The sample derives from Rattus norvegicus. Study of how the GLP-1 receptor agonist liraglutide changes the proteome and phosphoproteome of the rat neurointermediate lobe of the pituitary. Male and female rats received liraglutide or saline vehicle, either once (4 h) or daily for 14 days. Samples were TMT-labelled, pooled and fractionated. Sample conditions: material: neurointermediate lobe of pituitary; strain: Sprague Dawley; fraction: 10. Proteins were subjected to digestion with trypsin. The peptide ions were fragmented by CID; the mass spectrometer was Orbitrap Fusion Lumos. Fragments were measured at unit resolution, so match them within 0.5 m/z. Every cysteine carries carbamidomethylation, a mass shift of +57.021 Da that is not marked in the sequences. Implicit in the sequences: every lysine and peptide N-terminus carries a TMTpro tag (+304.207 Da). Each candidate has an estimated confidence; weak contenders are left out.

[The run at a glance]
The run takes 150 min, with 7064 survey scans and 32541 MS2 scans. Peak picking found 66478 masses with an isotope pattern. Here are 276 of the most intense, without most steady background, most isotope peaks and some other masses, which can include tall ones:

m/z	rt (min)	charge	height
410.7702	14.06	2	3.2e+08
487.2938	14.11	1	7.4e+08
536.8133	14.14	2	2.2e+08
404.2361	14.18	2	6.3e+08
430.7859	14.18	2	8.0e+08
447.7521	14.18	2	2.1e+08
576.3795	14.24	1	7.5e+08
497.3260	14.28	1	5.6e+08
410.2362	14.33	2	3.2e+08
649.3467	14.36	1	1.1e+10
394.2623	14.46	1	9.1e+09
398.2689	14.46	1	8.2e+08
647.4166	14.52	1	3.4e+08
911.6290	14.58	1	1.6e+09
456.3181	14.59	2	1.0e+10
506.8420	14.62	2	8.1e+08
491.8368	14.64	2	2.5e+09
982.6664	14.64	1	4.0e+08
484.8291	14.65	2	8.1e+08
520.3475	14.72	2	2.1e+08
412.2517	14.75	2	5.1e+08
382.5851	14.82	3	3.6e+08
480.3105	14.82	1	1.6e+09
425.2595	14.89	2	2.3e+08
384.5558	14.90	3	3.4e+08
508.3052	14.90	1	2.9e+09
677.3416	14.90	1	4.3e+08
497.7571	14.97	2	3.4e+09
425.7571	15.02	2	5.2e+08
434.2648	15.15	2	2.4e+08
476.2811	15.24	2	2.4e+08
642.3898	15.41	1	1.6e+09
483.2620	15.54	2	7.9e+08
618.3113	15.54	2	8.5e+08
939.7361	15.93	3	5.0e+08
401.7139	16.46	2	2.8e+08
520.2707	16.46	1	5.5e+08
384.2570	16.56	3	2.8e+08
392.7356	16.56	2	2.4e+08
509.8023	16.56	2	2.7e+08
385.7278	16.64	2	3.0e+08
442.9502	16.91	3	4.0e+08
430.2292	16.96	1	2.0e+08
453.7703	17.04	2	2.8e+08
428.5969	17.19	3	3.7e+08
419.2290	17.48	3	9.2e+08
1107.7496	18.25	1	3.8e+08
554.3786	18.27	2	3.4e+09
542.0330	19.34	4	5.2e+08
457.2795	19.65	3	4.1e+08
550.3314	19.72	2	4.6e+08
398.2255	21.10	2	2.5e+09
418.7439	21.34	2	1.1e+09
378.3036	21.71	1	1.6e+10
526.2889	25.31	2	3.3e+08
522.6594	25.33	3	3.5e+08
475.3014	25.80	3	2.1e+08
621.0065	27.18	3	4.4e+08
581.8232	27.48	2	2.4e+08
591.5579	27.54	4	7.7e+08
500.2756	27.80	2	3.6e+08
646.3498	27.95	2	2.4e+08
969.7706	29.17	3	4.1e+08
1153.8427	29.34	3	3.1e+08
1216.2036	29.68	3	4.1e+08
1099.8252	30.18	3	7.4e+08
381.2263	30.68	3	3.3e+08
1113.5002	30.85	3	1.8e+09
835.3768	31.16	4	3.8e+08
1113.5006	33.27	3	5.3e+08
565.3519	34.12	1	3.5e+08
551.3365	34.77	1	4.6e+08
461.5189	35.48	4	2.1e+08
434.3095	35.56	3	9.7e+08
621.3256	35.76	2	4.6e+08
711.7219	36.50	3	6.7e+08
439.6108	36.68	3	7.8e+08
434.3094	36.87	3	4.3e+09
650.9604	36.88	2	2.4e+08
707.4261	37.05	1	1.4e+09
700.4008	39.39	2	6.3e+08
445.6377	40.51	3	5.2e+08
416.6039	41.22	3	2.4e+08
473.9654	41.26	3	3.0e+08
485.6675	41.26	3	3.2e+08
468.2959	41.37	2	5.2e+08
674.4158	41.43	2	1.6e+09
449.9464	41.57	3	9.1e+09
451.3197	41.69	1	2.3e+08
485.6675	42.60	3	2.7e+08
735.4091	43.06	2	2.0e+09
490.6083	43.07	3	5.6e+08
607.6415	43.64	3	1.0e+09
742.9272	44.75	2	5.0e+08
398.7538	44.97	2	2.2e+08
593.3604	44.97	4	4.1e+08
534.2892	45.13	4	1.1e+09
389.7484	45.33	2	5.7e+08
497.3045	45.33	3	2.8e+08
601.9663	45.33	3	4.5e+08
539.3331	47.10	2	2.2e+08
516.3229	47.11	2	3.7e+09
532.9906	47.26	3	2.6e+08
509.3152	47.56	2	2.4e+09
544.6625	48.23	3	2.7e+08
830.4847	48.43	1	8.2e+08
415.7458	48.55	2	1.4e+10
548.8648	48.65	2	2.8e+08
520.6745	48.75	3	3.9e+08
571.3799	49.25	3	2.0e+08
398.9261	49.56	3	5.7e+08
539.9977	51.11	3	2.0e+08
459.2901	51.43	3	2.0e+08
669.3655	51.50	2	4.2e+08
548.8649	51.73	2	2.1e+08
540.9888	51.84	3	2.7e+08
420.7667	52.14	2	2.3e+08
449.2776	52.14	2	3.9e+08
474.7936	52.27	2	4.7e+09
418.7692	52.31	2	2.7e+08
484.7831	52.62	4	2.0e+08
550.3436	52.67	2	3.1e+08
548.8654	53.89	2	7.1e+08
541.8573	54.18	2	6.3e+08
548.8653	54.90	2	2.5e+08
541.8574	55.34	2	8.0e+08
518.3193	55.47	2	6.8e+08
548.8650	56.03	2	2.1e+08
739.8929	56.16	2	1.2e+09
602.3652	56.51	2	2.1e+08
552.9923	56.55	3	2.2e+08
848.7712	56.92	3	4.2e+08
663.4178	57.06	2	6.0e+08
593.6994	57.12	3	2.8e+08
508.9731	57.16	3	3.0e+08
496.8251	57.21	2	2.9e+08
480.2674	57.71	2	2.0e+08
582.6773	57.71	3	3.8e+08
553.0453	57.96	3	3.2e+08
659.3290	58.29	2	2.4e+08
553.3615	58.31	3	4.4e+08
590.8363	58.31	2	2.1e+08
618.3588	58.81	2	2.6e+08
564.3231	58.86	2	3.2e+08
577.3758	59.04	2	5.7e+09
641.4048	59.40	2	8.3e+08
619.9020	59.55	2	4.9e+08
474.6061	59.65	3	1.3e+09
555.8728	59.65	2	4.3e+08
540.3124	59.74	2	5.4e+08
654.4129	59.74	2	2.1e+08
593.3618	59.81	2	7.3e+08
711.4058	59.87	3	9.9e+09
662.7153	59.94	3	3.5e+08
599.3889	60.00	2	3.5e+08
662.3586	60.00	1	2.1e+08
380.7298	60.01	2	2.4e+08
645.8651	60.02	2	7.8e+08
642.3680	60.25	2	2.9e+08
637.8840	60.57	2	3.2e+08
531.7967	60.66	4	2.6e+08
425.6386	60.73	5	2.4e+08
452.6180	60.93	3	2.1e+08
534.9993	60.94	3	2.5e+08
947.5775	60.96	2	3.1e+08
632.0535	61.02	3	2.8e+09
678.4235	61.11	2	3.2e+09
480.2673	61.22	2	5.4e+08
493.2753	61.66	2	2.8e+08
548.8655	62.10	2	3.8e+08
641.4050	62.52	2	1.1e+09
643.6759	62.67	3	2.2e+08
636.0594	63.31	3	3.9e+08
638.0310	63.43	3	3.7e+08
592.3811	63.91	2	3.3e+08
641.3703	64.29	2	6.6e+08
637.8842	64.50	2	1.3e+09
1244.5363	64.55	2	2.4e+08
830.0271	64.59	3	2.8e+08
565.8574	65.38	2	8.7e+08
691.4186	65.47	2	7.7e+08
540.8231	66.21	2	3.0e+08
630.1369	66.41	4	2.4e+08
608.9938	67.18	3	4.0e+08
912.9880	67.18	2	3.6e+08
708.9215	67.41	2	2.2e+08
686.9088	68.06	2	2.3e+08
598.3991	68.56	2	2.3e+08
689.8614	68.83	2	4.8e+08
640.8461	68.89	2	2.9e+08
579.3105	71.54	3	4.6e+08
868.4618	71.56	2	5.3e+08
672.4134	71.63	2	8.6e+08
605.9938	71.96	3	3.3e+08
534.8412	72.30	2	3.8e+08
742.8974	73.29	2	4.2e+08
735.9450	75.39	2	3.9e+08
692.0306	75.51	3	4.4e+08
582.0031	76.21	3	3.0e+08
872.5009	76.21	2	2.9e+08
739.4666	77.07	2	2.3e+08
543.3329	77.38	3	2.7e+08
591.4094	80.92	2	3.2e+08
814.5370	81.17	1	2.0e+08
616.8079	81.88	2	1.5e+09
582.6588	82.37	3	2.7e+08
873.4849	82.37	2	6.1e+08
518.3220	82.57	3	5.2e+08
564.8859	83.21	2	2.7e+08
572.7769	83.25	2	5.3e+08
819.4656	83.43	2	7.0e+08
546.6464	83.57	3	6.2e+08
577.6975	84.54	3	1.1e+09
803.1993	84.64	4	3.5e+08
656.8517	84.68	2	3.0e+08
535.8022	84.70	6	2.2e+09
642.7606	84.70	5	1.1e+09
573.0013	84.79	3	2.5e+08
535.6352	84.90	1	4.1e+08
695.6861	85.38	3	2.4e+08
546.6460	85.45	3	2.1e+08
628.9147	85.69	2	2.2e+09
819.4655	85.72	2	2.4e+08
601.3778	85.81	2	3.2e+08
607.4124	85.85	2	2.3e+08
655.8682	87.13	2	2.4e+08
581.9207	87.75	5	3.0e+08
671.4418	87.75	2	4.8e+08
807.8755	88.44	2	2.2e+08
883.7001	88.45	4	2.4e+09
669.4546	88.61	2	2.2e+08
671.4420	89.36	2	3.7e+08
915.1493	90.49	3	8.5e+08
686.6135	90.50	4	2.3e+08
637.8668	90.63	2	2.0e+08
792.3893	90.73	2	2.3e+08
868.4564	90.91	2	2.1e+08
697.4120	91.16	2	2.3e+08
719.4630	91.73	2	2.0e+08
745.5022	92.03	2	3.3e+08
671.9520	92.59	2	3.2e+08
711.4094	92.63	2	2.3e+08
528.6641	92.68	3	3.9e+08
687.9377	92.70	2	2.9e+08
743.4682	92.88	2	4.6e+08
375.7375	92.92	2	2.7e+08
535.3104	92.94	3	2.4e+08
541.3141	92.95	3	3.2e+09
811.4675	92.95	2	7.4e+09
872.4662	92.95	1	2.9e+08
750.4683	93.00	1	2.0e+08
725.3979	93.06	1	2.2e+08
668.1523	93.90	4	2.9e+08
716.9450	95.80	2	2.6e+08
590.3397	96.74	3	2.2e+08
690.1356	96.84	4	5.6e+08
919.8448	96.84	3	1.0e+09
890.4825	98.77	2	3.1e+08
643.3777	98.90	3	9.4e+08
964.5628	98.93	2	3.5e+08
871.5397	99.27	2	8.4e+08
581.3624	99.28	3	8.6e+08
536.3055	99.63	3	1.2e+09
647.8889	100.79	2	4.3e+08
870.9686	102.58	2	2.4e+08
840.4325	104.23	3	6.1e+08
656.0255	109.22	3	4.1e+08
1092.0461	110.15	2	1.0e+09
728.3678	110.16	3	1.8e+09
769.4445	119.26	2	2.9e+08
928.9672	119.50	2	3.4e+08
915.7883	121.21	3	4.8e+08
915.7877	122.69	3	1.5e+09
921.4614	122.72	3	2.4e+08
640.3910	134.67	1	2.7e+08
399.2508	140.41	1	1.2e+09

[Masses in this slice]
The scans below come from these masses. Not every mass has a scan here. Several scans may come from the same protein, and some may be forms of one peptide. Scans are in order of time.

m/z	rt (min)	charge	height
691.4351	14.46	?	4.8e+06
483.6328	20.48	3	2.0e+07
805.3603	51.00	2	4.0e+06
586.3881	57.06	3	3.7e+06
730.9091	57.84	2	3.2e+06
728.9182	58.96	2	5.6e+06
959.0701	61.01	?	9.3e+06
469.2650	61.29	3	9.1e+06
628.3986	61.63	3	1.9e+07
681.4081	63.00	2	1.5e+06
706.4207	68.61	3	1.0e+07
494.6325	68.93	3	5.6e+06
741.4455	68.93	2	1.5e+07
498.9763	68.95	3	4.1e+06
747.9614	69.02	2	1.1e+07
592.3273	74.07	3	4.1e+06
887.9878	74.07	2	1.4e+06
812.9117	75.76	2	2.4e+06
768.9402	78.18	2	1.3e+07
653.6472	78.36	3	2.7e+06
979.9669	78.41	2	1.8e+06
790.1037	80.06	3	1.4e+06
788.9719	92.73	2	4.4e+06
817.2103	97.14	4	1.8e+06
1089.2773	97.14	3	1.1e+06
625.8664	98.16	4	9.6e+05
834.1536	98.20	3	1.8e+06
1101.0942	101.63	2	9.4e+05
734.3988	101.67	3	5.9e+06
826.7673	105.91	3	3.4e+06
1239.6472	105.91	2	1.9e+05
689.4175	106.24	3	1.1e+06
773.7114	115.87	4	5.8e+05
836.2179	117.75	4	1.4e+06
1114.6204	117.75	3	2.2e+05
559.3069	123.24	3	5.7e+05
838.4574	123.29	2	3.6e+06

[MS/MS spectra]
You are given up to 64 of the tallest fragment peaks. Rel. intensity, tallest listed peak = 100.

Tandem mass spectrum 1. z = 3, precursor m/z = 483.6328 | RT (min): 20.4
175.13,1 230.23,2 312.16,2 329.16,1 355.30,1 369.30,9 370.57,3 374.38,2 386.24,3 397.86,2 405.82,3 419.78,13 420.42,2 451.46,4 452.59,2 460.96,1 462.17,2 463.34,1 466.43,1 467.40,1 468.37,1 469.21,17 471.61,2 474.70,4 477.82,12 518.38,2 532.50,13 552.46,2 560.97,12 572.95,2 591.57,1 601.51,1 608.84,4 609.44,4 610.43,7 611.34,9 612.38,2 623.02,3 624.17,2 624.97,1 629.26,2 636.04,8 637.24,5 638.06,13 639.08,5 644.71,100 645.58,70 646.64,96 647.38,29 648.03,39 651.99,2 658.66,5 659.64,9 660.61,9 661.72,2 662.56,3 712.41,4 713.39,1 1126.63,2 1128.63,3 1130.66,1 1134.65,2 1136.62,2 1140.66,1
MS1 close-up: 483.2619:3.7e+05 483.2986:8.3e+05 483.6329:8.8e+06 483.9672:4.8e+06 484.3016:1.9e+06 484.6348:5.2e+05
Shortlist:
1. KTPQGPGR (0.90)
Fragment ions:
369.30 → b(1)++
386.24 → y(4)+
419.78 → b(2)++
477.82 → parent-H2O+++
532.50 → b(4)++
560.97 → b(5)++
609.44 → b(6)++
611.34 → y(6)+
612.38 → y(6)+ M+1
638.06 → b(7)++
712.41 → y(7)+
713.39 → y(7)+ M+1

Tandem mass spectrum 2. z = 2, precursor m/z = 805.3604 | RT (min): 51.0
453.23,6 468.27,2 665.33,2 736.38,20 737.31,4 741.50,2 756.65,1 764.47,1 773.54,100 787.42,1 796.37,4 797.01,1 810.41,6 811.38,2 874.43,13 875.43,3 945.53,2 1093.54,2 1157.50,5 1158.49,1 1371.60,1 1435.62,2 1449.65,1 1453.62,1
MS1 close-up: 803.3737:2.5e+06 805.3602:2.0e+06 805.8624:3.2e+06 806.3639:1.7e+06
Shortlist:
1. YSM[Oxidation]GDAPDYDR (0.99)
Fragment ions:
453.23 → y(3)+
468.27 → b(1)+
736.38 → y(6)+
737.31 → y(6)+ M+1
796.37 → parent-H2O++
874.43 → b(5)+
875.43 → b(5)+ M+1
945.53 → b(6)+
1157.50 → b(8)+
1158.49 → b(8)+ M+1
1435.62 → b(10)+

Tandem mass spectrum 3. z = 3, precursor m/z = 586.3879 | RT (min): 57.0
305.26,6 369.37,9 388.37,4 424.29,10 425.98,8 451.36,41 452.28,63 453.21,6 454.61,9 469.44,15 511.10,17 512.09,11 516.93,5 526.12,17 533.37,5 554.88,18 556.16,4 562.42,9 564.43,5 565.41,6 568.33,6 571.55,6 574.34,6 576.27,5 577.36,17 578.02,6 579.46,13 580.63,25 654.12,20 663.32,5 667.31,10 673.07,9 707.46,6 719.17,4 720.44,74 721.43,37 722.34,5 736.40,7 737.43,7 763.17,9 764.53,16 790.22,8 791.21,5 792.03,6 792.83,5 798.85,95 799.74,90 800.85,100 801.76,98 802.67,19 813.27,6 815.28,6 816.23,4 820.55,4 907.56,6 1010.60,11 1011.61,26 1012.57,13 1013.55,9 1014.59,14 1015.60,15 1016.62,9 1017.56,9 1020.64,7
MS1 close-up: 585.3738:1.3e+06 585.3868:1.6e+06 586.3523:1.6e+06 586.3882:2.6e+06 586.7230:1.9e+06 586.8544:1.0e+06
Shortlist:
1. KLSLQQK (0.90)
Fragment ions:
369.37 → b(1)++
425.98 → b(2)++
451.36 → y(1)+
454.61 → y(5)++
469.44 → b(3)++
511.10 → y(6)++
526.12 → b(4)++
562.42 → y(2)-NH3+
579.46 → y(2)+
580.63 → parent-H2O+++
654.12 → b(6)++
707.46 → y(3)+
820.55 → y(4)+
907.56 → y(5)+
1020.64 → y(6)+

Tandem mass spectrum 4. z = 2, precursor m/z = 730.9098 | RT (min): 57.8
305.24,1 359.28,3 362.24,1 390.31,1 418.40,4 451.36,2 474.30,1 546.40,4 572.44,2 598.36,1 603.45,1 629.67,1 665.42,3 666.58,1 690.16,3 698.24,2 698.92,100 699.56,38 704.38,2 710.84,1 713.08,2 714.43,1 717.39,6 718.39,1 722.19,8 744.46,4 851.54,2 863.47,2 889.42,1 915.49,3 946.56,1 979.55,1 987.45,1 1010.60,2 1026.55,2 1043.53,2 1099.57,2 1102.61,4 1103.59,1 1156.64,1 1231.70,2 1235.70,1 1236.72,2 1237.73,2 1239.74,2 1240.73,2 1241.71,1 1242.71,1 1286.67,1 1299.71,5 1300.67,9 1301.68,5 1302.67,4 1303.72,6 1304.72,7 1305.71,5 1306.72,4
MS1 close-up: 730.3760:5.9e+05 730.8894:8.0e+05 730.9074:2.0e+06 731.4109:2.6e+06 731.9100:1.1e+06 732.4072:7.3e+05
Shortlist:
1. LQGEMM[Oxidation]K (0.30)
2. VAALAAGGAGGGER (0.20)
Fragment ions for the leading candidate:
418.40 → b(1)+
451.36 → y(1)+
546.40 → b(2)+
722.19 → parent-H2O++
915.49 → y(5)+
1043.53 → y(6)+

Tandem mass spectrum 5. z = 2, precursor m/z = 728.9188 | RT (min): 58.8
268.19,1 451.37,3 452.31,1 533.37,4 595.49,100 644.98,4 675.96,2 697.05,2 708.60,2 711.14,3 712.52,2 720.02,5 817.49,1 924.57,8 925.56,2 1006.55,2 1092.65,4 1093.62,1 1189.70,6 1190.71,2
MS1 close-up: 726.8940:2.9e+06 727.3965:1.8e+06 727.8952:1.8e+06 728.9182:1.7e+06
Shortlist:
1. FTSPPGDK (0.90)
Fragment ions:
451.37 → y(1)+
720.02 → parent-H2O++
1006.55 → b(7)+

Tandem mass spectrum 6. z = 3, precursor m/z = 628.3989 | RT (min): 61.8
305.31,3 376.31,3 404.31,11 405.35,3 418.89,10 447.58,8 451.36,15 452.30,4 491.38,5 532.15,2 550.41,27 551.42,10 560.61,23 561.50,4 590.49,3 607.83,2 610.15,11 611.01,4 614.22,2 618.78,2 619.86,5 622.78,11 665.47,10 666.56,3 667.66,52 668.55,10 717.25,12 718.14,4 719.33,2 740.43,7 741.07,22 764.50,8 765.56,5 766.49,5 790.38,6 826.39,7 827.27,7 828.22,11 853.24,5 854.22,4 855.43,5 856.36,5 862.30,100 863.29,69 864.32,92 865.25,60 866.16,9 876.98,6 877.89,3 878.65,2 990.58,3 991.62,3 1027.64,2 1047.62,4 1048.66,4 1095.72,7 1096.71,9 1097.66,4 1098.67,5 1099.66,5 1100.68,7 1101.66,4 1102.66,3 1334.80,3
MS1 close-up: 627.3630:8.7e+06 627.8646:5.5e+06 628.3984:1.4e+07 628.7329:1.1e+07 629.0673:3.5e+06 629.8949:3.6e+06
Shortlist:
1. VKGPEVDVK (0.99)
Fragment ions:
376.31 → a(1)+
404.31 → b(1)+
405.35 → b(1)+ M+1
418.89 → b(2)++
451.36 → y(1)+
452.30 → y(1)+ M+1
550.41 → y(2)+
551.42 → y(2)+ M+1
560.61 → b(5)++
610.15 → b(6)++
622.78 → parent-H2O+++
665.47 → y(3)+
666.56 → y(3)+ M+1
667.66 → b(7)++
717.25 → b(8)++
740.43 → y(8)++
764.50 → y(4)+
765.56 → y(4)+ M+1
1047.62 → y(7)+

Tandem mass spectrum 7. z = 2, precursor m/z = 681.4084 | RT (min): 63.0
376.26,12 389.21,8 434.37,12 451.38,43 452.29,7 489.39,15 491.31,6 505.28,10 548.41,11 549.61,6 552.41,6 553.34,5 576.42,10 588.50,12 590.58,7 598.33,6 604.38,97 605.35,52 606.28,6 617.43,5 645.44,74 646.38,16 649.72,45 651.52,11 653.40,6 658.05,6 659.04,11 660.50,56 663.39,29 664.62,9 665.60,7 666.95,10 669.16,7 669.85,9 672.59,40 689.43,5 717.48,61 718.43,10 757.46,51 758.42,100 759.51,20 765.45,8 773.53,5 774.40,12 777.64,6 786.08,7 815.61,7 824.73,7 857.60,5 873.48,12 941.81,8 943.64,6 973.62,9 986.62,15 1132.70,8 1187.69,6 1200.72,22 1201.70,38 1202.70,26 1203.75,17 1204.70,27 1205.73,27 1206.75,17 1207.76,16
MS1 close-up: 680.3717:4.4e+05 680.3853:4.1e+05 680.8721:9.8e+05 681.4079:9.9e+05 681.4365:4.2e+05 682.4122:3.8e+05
Shortlist:
1. ALVGQAELTR (0.99)
Fragment ions:
376.26 → b(1)+
389.21 → y(3)+
489.39 → b(2)+
588.50 → b(3)+
617.43 → a(4)+
645.44 → b(4)+
646.38 → b(4)+ M+1
672.59 → parent-H2O++
717.48 → y(6)+
718.43 → y(6)+ M+1
757.46 → y(7)-NH3+
773.53 → b(5)+
774.40 → y(7)+
873.48 → y(8)+
973.62 → b(7)+
986.62 → y(9)+
1187.69 → b(9)+

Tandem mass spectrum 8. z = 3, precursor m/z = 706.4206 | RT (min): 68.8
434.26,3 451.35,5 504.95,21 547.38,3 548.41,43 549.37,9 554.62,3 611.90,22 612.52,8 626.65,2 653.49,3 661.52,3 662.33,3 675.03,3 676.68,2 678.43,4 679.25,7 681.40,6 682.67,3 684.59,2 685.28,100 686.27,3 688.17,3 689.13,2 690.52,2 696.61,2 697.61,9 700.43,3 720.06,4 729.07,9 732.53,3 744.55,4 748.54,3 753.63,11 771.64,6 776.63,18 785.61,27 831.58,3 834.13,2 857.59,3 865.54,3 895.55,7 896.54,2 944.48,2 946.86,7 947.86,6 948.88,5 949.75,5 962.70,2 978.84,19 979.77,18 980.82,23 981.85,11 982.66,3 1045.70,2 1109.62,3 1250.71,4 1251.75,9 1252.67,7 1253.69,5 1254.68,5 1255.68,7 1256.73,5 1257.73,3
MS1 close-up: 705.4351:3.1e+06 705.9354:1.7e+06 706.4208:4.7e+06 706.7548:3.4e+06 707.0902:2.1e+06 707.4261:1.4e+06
Shortlist:
1. VKGDVDM[Oxidation]SLPK (0.95)
Fragment ions:
451.35 → y(1)+
504.95 → b(4)++
548.41 → y(2)+
549.37 → y(2)+ M+1
611.90 → b(6)++
661.52 → y(3)+
685.28 → b(7)++
729.07 → b(8)++
748.54 → y(4)+
776.63 → b(9)-H2O++
785.61 → b(9)++
834.13 → b(10)++
857.59 → y(10)++
865.54 → a(3)+
895.55 → y(5)+
896.54 → y(5)+ M+1
1109.62 → y(7)+

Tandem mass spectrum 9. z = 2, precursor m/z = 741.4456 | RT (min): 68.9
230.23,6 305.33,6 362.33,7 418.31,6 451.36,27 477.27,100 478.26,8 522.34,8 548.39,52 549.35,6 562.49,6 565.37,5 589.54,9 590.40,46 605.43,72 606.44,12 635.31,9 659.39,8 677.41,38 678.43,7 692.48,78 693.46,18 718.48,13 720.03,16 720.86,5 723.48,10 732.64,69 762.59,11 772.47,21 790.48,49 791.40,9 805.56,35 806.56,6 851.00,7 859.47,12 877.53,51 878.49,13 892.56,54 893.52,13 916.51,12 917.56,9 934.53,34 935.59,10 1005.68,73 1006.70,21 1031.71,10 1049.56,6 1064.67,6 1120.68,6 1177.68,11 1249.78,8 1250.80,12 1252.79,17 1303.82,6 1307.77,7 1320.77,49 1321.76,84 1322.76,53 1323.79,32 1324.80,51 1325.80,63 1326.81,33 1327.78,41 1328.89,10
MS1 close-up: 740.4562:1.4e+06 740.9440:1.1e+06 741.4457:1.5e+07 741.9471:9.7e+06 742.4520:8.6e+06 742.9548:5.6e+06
Shortlist:
1. GDISLSGPK (0.99)
Fragment ions:
362.33 → b(1)+
451.36 → y(1)+
477.27 → b(2)+
478.26 → b(2)+ M+1
548.39 → y(2)+
549.35 → y(2)+ M+1
562.49 → a(3)+
590.40 → b(3)+
605.43 → y(3)+
606.44 → y(3)+ M+1
659.39 → b(4)-H2O+
677.41 → b(4)+
678.43 → b(4)+ M+1
692.48 → y(4)+
693.46 → y(4)+ M+1
732.64 → parent-H2O++
772.47 → b(5)-H2O+
790.48 → b(5)+
791.40 → b(5)+ M+1
805.56 → y(5)+
806.56 → y(5)+ M+1
859.47 → b(6)-H2O+
877.53 → b(6)+
878.49 → b(6)+ M+1
892.56 → y(6)+
893.52 → y(6)+ M+1
916.51 → b(7)-H2O+
934.53 → b(7)+
935.59 → b(7)+ M+1
1005.68 → y(7)+
1006.70 → y(7)+ M+1
1031.71 → b(8)+
1120.68 → y(8)+

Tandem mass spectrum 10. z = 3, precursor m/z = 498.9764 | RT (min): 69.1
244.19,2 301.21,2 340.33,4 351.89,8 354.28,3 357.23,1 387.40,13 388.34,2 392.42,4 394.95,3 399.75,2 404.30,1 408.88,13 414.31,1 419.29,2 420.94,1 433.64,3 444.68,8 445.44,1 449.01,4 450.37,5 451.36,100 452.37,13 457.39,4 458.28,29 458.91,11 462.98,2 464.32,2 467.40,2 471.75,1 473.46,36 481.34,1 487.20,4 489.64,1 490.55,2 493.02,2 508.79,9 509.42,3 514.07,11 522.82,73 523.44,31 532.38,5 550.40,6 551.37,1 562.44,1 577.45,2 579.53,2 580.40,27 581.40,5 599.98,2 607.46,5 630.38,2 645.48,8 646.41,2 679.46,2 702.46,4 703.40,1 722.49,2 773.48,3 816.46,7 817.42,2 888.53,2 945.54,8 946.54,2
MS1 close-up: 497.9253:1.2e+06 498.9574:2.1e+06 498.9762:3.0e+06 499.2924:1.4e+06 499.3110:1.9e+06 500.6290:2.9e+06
Shortlist:
1. VQIGADGVK (0.99)
Fragment ions:
351.89 → b(4)++
387.40 → b(5)++
451.36 → y(1)+
452.37 → y(1)+ M+1
473.46 → b(7)++
514.07 → b(8)-H2O++
522.82 → b(8)++
550.40 → y(2)+
551.37 → y(2)+ M+1
607.46 → y(3)+
645.48 → b(3)+
646.41 → b(3)+ M+1
702.46 → b(4)+
703.40 → b(4)+ M+1
722.49 → y(4)+
773.48 → b(5)+
945.54 → b(7)+

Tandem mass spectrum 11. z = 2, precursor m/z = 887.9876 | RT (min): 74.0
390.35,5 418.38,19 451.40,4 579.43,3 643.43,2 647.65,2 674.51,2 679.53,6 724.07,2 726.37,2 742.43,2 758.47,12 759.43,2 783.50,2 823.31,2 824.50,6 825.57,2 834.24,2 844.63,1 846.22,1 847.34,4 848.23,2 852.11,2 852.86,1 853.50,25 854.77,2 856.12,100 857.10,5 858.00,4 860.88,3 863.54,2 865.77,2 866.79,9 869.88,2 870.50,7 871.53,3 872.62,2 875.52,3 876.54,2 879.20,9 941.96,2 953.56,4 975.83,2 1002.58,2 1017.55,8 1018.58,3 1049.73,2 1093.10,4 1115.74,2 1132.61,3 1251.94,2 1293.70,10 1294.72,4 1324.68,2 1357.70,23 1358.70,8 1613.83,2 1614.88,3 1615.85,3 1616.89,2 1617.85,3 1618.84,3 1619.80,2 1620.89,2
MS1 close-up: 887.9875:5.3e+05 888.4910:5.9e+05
Shortlist:
1. LPQDM[Oxidation]SGFQK (0.99)
Fragment ions:
390.35 → a(1)+
418.38 → b(1)+
451.40 → y(1)+
579.43 → y(2)+
643.43 → b(3)+
679.53 → y(9)++
758.47 → b(4)+
759.43 → b(4)+ M+1
783.50 → y(4)+
853.50 → y(5)-NH3+
870.50 → y(5)+
871.53 → y(5)+ M+1
879.20 → parent-H2O++
1017.55 → y(6)+
1018.58 → y(6)+ M+1
1132.61 → y(7)+
1324.68 → b(9)+
1357.70 → y(9)+
1358.70 → y(9)+ M+1

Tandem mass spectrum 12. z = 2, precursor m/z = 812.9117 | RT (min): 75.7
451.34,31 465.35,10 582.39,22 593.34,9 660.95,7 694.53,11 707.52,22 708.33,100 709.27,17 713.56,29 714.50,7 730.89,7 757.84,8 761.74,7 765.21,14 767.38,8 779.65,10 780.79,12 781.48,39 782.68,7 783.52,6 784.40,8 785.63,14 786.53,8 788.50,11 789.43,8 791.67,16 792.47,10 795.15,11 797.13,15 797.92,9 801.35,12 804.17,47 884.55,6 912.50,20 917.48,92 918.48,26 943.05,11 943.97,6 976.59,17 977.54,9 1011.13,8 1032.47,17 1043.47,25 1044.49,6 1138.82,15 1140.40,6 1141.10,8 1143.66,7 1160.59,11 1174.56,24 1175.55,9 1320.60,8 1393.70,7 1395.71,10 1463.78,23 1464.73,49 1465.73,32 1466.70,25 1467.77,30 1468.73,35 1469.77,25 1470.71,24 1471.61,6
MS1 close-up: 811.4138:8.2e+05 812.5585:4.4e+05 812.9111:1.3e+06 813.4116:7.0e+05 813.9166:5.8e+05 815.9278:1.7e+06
Shortlist:
1. CQDGFMMK (0.99)
Fragment ions:
451.34 → y(1)+
465.35 → b(1)+
582.39 → y(2)+
593.34 → b(2)+
708.33 → b(3)+
709.27 → b(3)+ M+1
713.56 → y(3)+
714.50 → y(3)+ M+1
804.17 → parent-H2O++
912.50 → b(5)+
917.48 → y(5)+
918.48 → y(5)+ M+1
1032.47 → y(6)+
1043.47 → b(6)+
1044.49 → b(6)+ M+1
1143.66 → y(7)-NH3+
1160.59 → y(7)+
1174.56 → b(7)+
1175.55 → b(7)+ M+1

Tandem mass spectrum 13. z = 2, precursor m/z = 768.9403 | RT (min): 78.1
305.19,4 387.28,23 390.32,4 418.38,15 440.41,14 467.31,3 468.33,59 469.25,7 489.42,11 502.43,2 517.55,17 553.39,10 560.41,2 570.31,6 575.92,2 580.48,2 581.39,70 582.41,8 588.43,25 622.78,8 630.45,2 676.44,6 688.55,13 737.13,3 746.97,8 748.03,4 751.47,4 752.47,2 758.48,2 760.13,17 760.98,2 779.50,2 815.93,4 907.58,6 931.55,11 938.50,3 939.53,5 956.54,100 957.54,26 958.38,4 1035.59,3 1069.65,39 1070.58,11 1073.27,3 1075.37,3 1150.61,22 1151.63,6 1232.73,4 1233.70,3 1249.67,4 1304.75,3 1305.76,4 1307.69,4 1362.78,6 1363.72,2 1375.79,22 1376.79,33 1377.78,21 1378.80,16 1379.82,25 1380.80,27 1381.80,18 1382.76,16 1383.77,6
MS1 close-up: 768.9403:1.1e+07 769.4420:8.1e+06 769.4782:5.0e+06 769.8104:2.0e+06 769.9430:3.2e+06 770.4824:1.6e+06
Shortlist:
1. YIPTQQDVLR (0.50)
2. YLPTQQDVLR (0.50)
Fragment ions for the leading candidate:
387.28 → y(3)+
440.41 → a(1)+
468.33 → b(1)+
469.25 → b(1)+ M+1
502.43 → y(4)+
553.39 → a(2)+
581.39 → b(2)+
582.41 → b(2)+ M+1
630.45 → y(5)+
751.47 → a(4)+
758.48 → y(6)+
760.13 → parent-H2O++
779.50 → b(4)+
907.58 → b(5)+
938.50 → y(8)-H2O+
939.53 → y(8)-NH3+
956.54 → y(8)+
957.54 → y(8)+ M+1
1035.59 → b(6)+
1069.65 → y(9)+
1070.58 → y(9)+ M+1
1150.61 → b(7)+
1151.63 → b(7)+ M+1
1232.73 → b(8)-NH3+
1233.70 → b(8)-NH3+ M+1
1249.67 → b(8)+
1362.78 → b(9)+
1363.72 → b(9)+ M+1

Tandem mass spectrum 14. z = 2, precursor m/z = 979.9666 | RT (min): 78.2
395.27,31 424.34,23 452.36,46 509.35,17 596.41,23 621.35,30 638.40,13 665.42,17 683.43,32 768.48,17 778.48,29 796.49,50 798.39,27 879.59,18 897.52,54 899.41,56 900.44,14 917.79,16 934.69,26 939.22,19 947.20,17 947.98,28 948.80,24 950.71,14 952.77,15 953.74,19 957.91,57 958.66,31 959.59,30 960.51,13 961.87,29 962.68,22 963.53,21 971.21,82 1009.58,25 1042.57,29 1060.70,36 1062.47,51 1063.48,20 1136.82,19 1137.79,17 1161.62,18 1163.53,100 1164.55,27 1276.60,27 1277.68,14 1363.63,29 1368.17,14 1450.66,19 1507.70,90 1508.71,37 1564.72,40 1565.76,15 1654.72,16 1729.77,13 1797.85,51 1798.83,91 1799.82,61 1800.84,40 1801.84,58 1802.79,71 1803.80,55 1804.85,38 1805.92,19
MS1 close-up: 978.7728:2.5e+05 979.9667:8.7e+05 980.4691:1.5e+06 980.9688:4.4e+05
Shortlist:
1. FGSSITYTCNEGYR (0.99)
Fragment ions:
395.27 → y(3)+
424.34 → a(1)+
452.36 → b(1)+
509.35 → b(2)+
596.41 → b(3)+
621.35 → y(5)-NH3+
638.40 → y(5)+
665.42 → b(4)-H2O+
683.43 → b(4)+
768.48 → a(5)+
778.48 → b(5)-H2O+
796.49 → b(5)+
798.39 → y(6)+
879.59 → b(6)-H2O+
897.52 → b(6)+
899.41 → y(7)+
900.44 → y(7)+ M+1
971.21 → parent-H2O++
1042.57 → b(7)-H2O+
1060.70 → b(7)+
1062.47 → y(8)+
1063.48 → y(8)+ M+1
1161.62 → b(8)+
1163.53 → y(9)+
1164.55 → y(9)+ M+1
1276.60 → y(10)+
1277.68 → y(10)+ M+1
1363.63 → y(11)+
1450.66 → y(12)+
1507.70 → y(13)+
1508.71 → y(13)+ M+1
1564.72 → b(11)+
1565.76 → b(11)+ M+1

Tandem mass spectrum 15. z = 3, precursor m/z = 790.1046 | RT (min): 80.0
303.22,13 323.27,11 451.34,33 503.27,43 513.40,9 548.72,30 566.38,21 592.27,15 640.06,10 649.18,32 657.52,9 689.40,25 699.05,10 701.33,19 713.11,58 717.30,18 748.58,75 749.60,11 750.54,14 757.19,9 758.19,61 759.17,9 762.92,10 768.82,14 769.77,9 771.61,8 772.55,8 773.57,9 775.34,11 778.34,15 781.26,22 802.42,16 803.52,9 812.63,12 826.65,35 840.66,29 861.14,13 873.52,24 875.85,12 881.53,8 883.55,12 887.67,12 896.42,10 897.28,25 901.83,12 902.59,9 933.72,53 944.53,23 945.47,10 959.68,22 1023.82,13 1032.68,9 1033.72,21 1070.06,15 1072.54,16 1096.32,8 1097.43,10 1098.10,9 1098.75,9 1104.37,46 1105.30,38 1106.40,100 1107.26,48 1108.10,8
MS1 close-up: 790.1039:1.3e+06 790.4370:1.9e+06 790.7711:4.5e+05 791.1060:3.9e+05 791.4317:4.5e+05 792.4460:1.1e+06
Shortlist:
1. KQCASLQAAIADAEQR (0.99)
Fragment ions:
303.22 → y(2)+
503.27 → y(4)+
513.40 → b(3)++
649.18 → b(6)++
689.40 → y(6)+
713.11 → b(7)++
748.58 → b(8)++
802.42 → y(7)+
803.52 → y(7)+ M+1
840.66 → b(10)++
873.52 → y(8)+
933.72 → b(12)++
944.53 → y(9)+
945.47 → y(9)+ M+1
1033.72 → b(14)++
1072.54 → y(10)+

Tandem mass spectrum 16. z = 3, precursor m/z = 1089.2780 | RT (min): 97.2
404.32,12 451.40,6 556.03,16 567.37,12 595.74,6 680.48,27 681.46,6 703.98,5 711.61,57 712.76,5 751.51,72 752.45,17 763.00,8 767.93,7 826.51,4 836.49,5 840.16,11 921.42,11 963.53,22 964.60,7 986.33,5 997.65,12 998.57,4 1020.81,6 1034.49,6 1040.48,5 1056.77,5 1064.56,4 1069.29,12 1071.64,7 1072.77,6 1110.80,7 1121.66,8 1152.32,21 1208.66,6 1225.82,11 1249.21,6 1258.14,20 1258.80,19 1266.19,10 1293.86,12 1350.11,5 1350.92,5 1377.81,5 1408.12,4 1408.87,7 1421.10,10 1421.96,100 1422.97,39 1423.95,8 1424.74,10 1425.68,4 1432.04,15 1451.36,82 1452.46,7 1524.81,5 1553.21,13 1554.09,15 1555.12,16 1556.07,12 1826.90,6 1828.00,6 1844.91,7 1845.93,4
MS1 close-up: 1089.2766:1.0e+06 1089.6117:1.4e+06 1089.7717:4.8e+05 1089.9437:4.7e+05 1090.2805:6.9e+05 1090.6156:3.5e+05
Shortlist:
1. VYLAPDGTSSEYGSIPVDINKK (0.99)
Fragment ions:
404.32 → b(1)+
451.40 → y(1)+
556.03 → y(4)++
567.37 → b(2)+
680.48 → b(3)+
681.46 → b(3)+ M+1
703.98 → b(11)-H2O++
711.61 → y(7)++
751.51 → b(4)+
752.45 → b(4)+ M+1
840.16 → y(10)++
921.42 → y(11)++
963.53 → b(6)+
964.60 → b(6)+ M+1
986.33 → y(12)++
997.65 → y(3)+
998.57 → y(3)+ M+1
1110.80 → y(4)+
1121.66 → b(8)+
1152.32 → y(16)++
1208.66 → b(9)+
1225.82 → y(5)+
1249.21 → y(18)-H2O++
1258.14 → y(18)++
1293.86 → y(19)++
1421.96 → y(7)+
1422.97 → y(7)+ M+1
1424.74 → b(11)+
1425.68 → b(11)+ M+1
1432.04 → y(21)++
1826.90 → b(15)-H2O+
1828.00 → b(15)-H2O+ M+1
1844.91 → b(15)+
1845.93 → b(15)+ M+1

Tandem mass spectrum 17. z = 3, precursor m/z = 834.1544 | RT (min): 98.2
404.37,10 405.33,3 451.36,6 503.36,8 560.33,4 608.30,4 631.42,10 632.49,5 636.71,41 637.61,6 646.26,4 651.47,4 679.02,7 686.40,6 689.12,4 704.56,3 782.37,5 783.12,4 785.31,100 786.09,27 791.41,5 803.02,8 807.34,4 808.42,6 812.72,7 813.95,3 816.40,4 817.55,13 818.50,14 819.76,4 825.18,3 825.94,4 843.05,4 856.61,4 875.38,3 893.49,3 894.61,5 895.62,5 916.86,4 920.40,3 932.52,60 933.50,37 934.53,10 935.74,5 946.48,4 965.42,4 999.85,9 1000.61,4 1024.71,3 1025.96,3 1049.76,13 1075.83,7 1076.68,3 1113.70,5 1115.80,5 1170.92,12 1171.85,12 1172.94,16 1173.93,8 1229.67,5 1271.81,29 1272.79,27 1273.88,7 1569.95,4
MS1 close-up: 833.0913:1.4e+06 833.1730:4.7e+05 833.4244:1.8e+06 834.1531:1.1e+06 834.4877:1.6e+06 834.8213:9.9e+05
Shortlist:
1. VVGAWDPTVPVEEIKPR (0.99)
Fragment ions:
404.37 → b(1)+
405.33 → b(1)+ M+1
503.36 → b(2)+
560.33 → b(3)+
631.42 → b(4)+
632.49 → b(4)+ M+1
636.71 → y(8)++
785.31 → y(11)++
817.55 → y(4)+ or b(5)+
932.52 → b(6)+
933.50 → b(6)+ M+1
946.48 → y(5)+
999.85 → y(15)++
1229.67 → b(9)+
1271.81 → y(8)+
1272.79 → y(8)+ M+1

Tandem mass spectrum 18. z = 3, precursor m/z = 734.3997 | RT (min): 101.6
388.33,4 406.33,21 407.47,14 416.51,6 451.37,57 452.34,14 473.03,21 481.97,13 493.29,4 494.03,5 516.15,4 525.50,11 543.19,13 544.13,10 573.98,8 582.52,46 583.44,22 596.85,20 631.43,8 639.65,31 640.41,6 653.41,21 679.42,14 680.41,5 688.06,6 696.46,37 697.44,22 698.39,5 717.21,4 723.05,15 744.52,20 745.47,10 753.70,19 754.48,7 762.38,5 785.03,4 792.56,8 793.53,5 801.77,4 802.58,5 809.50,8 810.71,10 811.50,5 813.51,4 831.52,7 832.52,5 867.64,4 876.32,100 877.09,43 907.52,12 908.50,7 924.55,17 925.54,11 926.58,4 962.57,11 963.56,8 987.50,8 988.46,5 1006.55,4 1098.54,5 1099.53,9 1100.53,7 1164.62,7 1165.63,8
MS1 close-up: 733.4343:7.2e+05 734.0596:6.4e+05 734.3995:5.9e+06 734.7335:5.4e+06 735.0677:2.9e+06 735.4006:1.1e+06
Shortlist:
1. TPQISMSDIDLNMK (0.99)
Fragment ions:
406.33 → b(1)+
451.37 → y(1)+
452.34 → y(1)+ M+1
481.97 → b(6)++
525.50 → b(7)++
573.98 → b(8)-H2O++
582.52 → y(2)+
583.44 → y(2)+ M+1
631.43 → b(3)+
639.65 → b(9)++
679.42 → y(3)-NH3+
680.41 → y(3)-NH3+ M+1
696.46 → y(3)+
697.44 → y(3)+ M+1
744.52 → b(4)+
745.47 → b(4)+ M+1
753.70 → b(11)++
792.56 → y(4)-NH3+
793.53 → y(4)-NH3+ M+1
809.50 → y(4)+
810.71 → b(12)++
813.51 → b(5)-H2O+
831.52 → b(5)+
832.52 → b(5)+ M+1
876.32 → b(13)++
907.52 → y(5)-NH3+
908.50 → y(5)-NH3+ M+1
924.55 → y(5)+
925.54 → y(5)+ M+1
962.57 → b(6)+
963.56 → b(6)+ M+1
1164.62 → b(8)+

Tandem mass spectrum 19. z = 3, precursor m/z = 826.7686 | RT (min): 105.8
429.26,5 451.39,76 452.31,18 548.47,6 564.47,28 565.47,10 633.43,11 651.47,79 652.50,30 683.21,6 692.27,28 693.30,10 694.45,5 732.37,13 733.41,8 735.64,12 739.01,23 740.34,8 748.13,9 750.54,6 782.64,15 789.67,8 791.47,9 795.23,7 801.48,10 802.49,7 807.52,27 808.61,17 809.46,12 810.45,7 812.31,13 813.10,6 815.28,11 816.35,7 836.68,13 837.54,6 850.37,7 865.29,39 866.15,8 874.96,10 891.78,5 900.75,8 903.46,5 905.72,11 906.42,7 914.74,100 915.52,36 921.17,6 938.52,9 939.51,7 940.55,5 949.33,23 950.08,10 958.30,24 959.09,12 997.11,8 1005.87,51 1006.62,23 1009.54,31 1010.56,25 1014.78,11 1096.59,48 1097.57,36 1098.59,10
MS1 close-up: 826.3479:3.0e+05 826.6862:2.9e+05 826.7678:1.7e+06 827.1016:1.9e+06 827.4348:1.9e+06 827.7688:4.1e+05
Shortlist:
1. GPSFNMASPESDFGVSLK (0.99)
Fragment ions:
451.39 → y(1)+
452.31 → y(1)+ M+1
564.47 → y(2)+
565.47 → y(2)+ M+1
633.43 → y(3)-H2O+
651.47 → y(3)+
652.50 → y(3)+ M+1
735.64 → y(11)++
750.54 → y(4)+
807.52 → y(5)+ or b(5)+
836.68 → y(13)++ or b(13)++
865.29 → b(14)++
914.74 → b(15)++
938.52 → b(6)+
939.51 → b(6)+ M+1
958.30 → b(16)++ or y(15)-H2O++
1009.54 → b(7)+
1014.78 → b(17)++
1096.59 → b(8)+
1097.57 → b(8)+ M+1

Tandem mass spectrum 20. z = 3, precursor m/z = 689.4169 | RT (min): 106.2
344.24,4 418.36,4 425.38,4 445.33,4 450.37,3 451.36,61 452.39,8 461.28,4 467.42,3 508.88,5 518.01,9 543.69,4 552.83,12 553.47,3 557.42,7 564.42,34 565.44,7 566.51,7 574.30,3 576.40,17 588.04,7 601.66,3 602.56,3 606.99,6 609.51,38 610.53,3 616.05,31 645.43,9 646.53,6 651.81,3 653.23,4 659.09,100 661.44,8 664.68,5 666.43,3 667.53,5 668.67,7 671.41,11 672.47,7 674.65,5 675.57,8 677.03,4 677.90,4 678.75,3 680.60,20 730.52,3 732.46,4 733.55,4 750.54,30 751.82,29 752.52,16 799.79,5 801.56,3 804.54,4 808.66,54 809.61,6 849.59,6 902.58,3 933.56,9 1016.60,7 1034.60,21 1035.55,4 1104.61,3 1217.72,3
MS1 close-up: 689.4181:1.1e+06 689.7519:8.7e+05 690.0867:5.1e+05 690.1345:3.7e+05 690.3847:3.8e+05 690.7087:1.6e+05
Shortlist:
1. ILAQATSDLVN[Deamidated]AIK (0.95)
Fragment ions:
418.36 → b(1)+
451.36 → y(1)+
452.39 → y(1)+ M+1
552.83 → b(8)++
564.42 → y(2)+
565.44 → y(2)+ M+1
609.51 → b(9)++
659.09 → b(10)++
730.52 → b(4)+
750.54 → y(4)+
751.82 → b(12)++
801.56 → b(5)+
808.66 → b(13)++
849.59 → y(5)+
902.58 → b(6)+
1104.61 → b(8)+
1217.72 → b(9)+

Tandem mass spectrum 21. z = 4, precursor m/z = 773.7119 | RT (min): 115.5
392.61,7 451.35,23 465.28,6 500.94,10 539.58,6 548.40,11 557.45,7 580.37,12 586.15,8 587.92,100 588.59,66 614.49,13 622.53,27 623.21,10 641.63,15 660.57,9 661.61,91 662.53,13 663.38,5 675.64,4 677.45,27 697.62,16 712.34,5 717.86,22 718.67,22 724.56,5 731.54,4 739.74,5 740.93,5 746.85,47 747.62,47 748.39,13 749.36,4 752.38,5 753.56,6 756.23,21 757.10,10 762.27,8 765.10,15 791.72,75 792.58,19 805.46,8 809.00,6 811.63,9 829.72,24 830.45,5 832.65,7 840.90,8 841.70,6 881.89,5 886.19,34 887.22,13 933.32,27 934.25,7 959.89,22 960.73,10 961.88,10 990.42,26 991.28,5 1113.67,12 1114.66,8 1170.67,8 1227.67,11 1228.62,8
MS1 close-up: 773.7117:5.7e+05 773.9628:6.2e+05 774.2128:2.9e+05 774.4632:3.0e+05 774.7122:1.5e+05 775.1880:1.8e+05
Shortlist:
1. CPVPELLGGPSVFIFPPKPK (0.99)
Fragment ions:
451.35 → y(1)+
465.28 → b(1)+
539.58 → y(4)++
548.40 → y(2)+
587.92 → y(5)++
622.53 → y(11)+++
641.63 → y(12)+++
660.57 → y(13)+++
661.61 → y(6)++ or b(3)+
697.62 → b(11)-H2O++
746.85 → b(12)-H2O++
756.23 → b(12)++
791.72 → y(8)++
829.72 → b(13)++
886.19 → b(14)++
933.32 → y(11)++
959.89 → b(15)++
961.88 → y(12)++
990.42 → y(13)++
1113.67 → b(7)+
1114.66 → b(7)+ M+1
1170.67 → b(8)+
1227.67 → b(9)+
1228.62 → b(9)+ M+1

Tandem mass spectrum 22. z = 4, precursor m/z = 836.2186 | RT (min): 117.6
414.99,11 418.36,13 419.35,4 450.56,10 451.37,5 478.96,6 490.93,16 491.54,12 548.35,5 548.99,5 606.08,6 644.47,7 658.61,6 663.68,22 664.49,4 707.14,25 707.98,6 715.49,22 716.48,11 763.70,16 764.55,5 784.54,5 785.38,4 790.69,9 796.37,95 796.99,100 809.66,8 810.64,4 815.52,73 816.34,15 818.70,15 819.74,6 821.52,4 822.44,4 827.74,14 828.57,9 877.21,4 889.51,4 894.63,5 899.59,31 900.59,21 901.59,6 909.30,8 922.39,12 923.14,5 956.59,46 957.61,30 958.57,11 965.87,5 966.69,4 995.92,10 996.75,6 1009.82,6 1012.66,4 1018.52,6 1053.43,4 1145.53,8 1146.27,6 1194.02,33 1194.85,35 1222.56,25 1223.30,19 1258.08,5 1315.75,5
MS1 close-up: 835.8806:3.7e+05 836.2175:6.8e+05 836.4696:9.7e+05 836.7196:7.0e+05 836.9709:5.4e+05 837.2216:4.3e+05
Shortlist:
1. IPEALAGPPSDFGLFLSDDDPKK (0.99)
Fragment ions:
414.99 → b(5)++
418.36 → b(1)+
419.35 → b(1)+ M+1
450.56 → b(6)++
490.93 → y(3)++
548.35 → y(4)++
606.08 → y(5)++
644.47 → b(3)+
663.68 → y(6)++
707.14 → y(7)++
715.49 → b(4)+
716.48 → b(4)+ M+1
763.70 → y(8)++
796.37 → y(16)+++
815.52 → y(17)+++
899.59 → b(6)+
900.59 → b(6)+ M+1
909.30 → b(15)++
922.39 → y(11)++
956.59 → b(7)+
957.61 → b(7)+ M+1
965.87 → b(16)++
995.92 → y(12)++
1194.02 → y(16)++
1222.56 → y(17)++

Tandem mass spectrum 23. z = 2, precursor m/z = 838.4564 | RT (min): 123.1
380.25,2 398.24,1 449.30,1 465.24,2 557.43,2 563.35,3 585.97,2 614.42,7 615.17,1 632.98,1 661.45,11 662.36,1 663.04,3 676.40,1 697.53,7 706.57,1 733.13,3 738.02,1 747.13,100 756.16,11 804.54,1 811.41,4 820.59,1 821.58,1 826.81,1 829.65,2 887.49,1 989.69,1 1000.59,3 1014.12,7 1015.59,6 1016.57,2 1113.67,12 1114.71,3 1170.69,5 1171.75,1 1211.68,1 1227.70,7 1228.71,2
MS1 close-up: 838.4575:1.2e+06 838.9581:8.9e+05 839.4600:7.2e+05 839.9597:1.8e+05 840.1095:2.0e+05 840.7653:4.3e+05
Relative to scan 21, this peptide measures about 1415.92 Da lighter. Recurring here: that scan's b(1)+, b(7)+, b(8)+ and b(9)+.
Shortlist:
1. CPVPELLGGPSVF (0.99)
Fragment ions:
449.30 → y(4)+
465.24 → b(1)+
563.35 → y(6)+
661.45 → b(3)+
662.36 → b(3)+ M+1
1000.59 → b(6)+
1015.59 → y(10)+
1016.57 → y(10)+ M+1
1113.67 → b(7)+
1170.69 → b(8)+
1171.75 → b(8)+ M+1
1227.70 → b(9)+
1228.71 → b(9)+ M+1

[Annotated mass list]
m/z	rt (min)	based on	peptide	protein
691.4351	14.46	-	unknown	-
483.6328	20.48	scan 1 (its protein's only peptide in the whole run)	KTPQGPGR	Slc4a2 (rests on one peptide)
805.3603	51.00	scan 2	YSM[Oxidation]GDAPDYDR	Gstm2
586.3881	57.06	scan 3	KLSLQQK	Htatsf1
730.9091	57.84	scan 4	LQGEMM[Oxidation]K (only a guess)	Vapa, if the peptide is right
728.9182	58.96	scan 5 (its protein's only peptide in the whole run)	FTSPPGDK	Pik3c2b (rests on one peptide)
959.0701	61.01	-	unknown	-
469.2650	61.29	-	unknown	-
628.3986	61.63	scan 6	VKGPEVDVK	Ahnak
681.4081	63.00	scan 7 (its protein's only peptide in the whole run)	ALVGQAELTR	a variant or close relative of Cgnl1 (rests on one peptide)
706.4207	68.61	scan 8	VKGDVDM[Oxidation]SLPK	Ahnak
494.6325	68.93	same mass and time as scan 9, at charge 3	GDISLSGPK	Ahnak
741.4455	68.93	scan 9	GDISLSGPK	Ahnak
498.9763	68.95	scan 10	VQIGADGVK	Ahnak
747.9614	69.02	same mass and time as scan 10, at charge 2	VQIGADGVK	Ahnak
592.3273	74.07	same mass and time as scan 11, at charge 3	LPQDM[Oxidation]SGFQK	Cr1l
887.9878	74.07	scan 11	LPQDM[Oxidation]SGFQK	Cr1l
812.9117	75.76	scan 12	CQDGFMMK	Cr1l
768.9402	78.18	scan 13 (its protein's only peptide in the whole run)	YIPTQQDVLR (I or L uncertain)	Gnai1 (or a close relative) (rests on one peptide)
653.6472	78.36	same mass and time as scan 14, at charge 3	FGSSITYTCNEGYR	Cr1l
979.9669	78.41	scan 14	FGSSITYTCNEGYR	Cr1l
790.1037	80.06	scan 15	KQCASLQAAIADAEQR	-
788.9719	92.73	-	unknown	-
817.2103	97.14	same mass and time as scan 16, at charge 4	VYLAPDGTSSEYGSIPVDINKK	Plxnb2
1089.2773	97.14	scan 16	VYLAPDGTSSEYGSIPVDINKK	Plxnb2
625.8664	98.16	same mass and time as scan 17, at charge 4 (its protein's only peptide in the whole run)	VVGAWDPTVPVEEIKPR	Gpx7 (rests on one peptide)
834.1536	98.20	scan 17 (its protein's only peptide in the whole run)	VVGAWDPTVPVEEIKPR	Gpx7 (rests on one peptide)
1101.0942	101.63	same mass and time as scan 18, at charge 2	TPQISMSDIDLNMK	Ahnak
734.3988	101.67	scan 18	TPQISMSDIDLNMK	Ahnak
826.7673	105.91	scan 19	GPSFNMASPESDFGVSLK	Ahnak
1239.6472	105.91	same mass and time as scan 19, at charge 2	GPSFNMASPESDFGVSLK	Ahnak
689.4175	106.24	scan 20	ILAQATSDLVN[Deamidated]AIK	Tln1
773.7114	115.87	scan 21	CPVPELLGGPSVFIFPPKPK	Igh-1a
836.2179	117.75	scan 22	IPEALAGPPSDFGLFLSDDDPKK	Tln1
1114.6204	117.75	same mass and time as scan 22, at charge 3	IPEALAGPPSDFGLFLSDDDPKK	Tln1
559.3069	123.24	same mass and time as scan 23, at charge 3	CPVPELLGGPSVF	Igh-1a
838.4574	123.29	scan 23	CPVPELLGGPSVF	Igh-1a

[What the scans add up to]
- Scans 6, 8, 9, 10, 18 and 19: 6 peptides of AHNAK nucleoprotein (Ahnak, A0ABK0LFP9). These scans cover residues 635-643, 687-695, 3248-3258, 4244-4257, 5140-5148 and 5340-5357 of its 5678 residues.
- Scans 11, 12 and 14: 3 peptides of Complement component receptor 1-like protein (Cr1l, Q63135). These scans cover residues 118-131, 261-268 and 359-368 of its 559 residues.
- Scans 20 and 22: 2 peptides of Talin 1 (Tln1, A0A8I6ABG6). These scans cover residues 36-58 and 845-858 of its 2558 residues.
- Scans 21 and 23: 2 peptides of Ig gamma-2B chain C region (Igh-1a, P20761). These scans cover residues 115-134 of its 333 residues.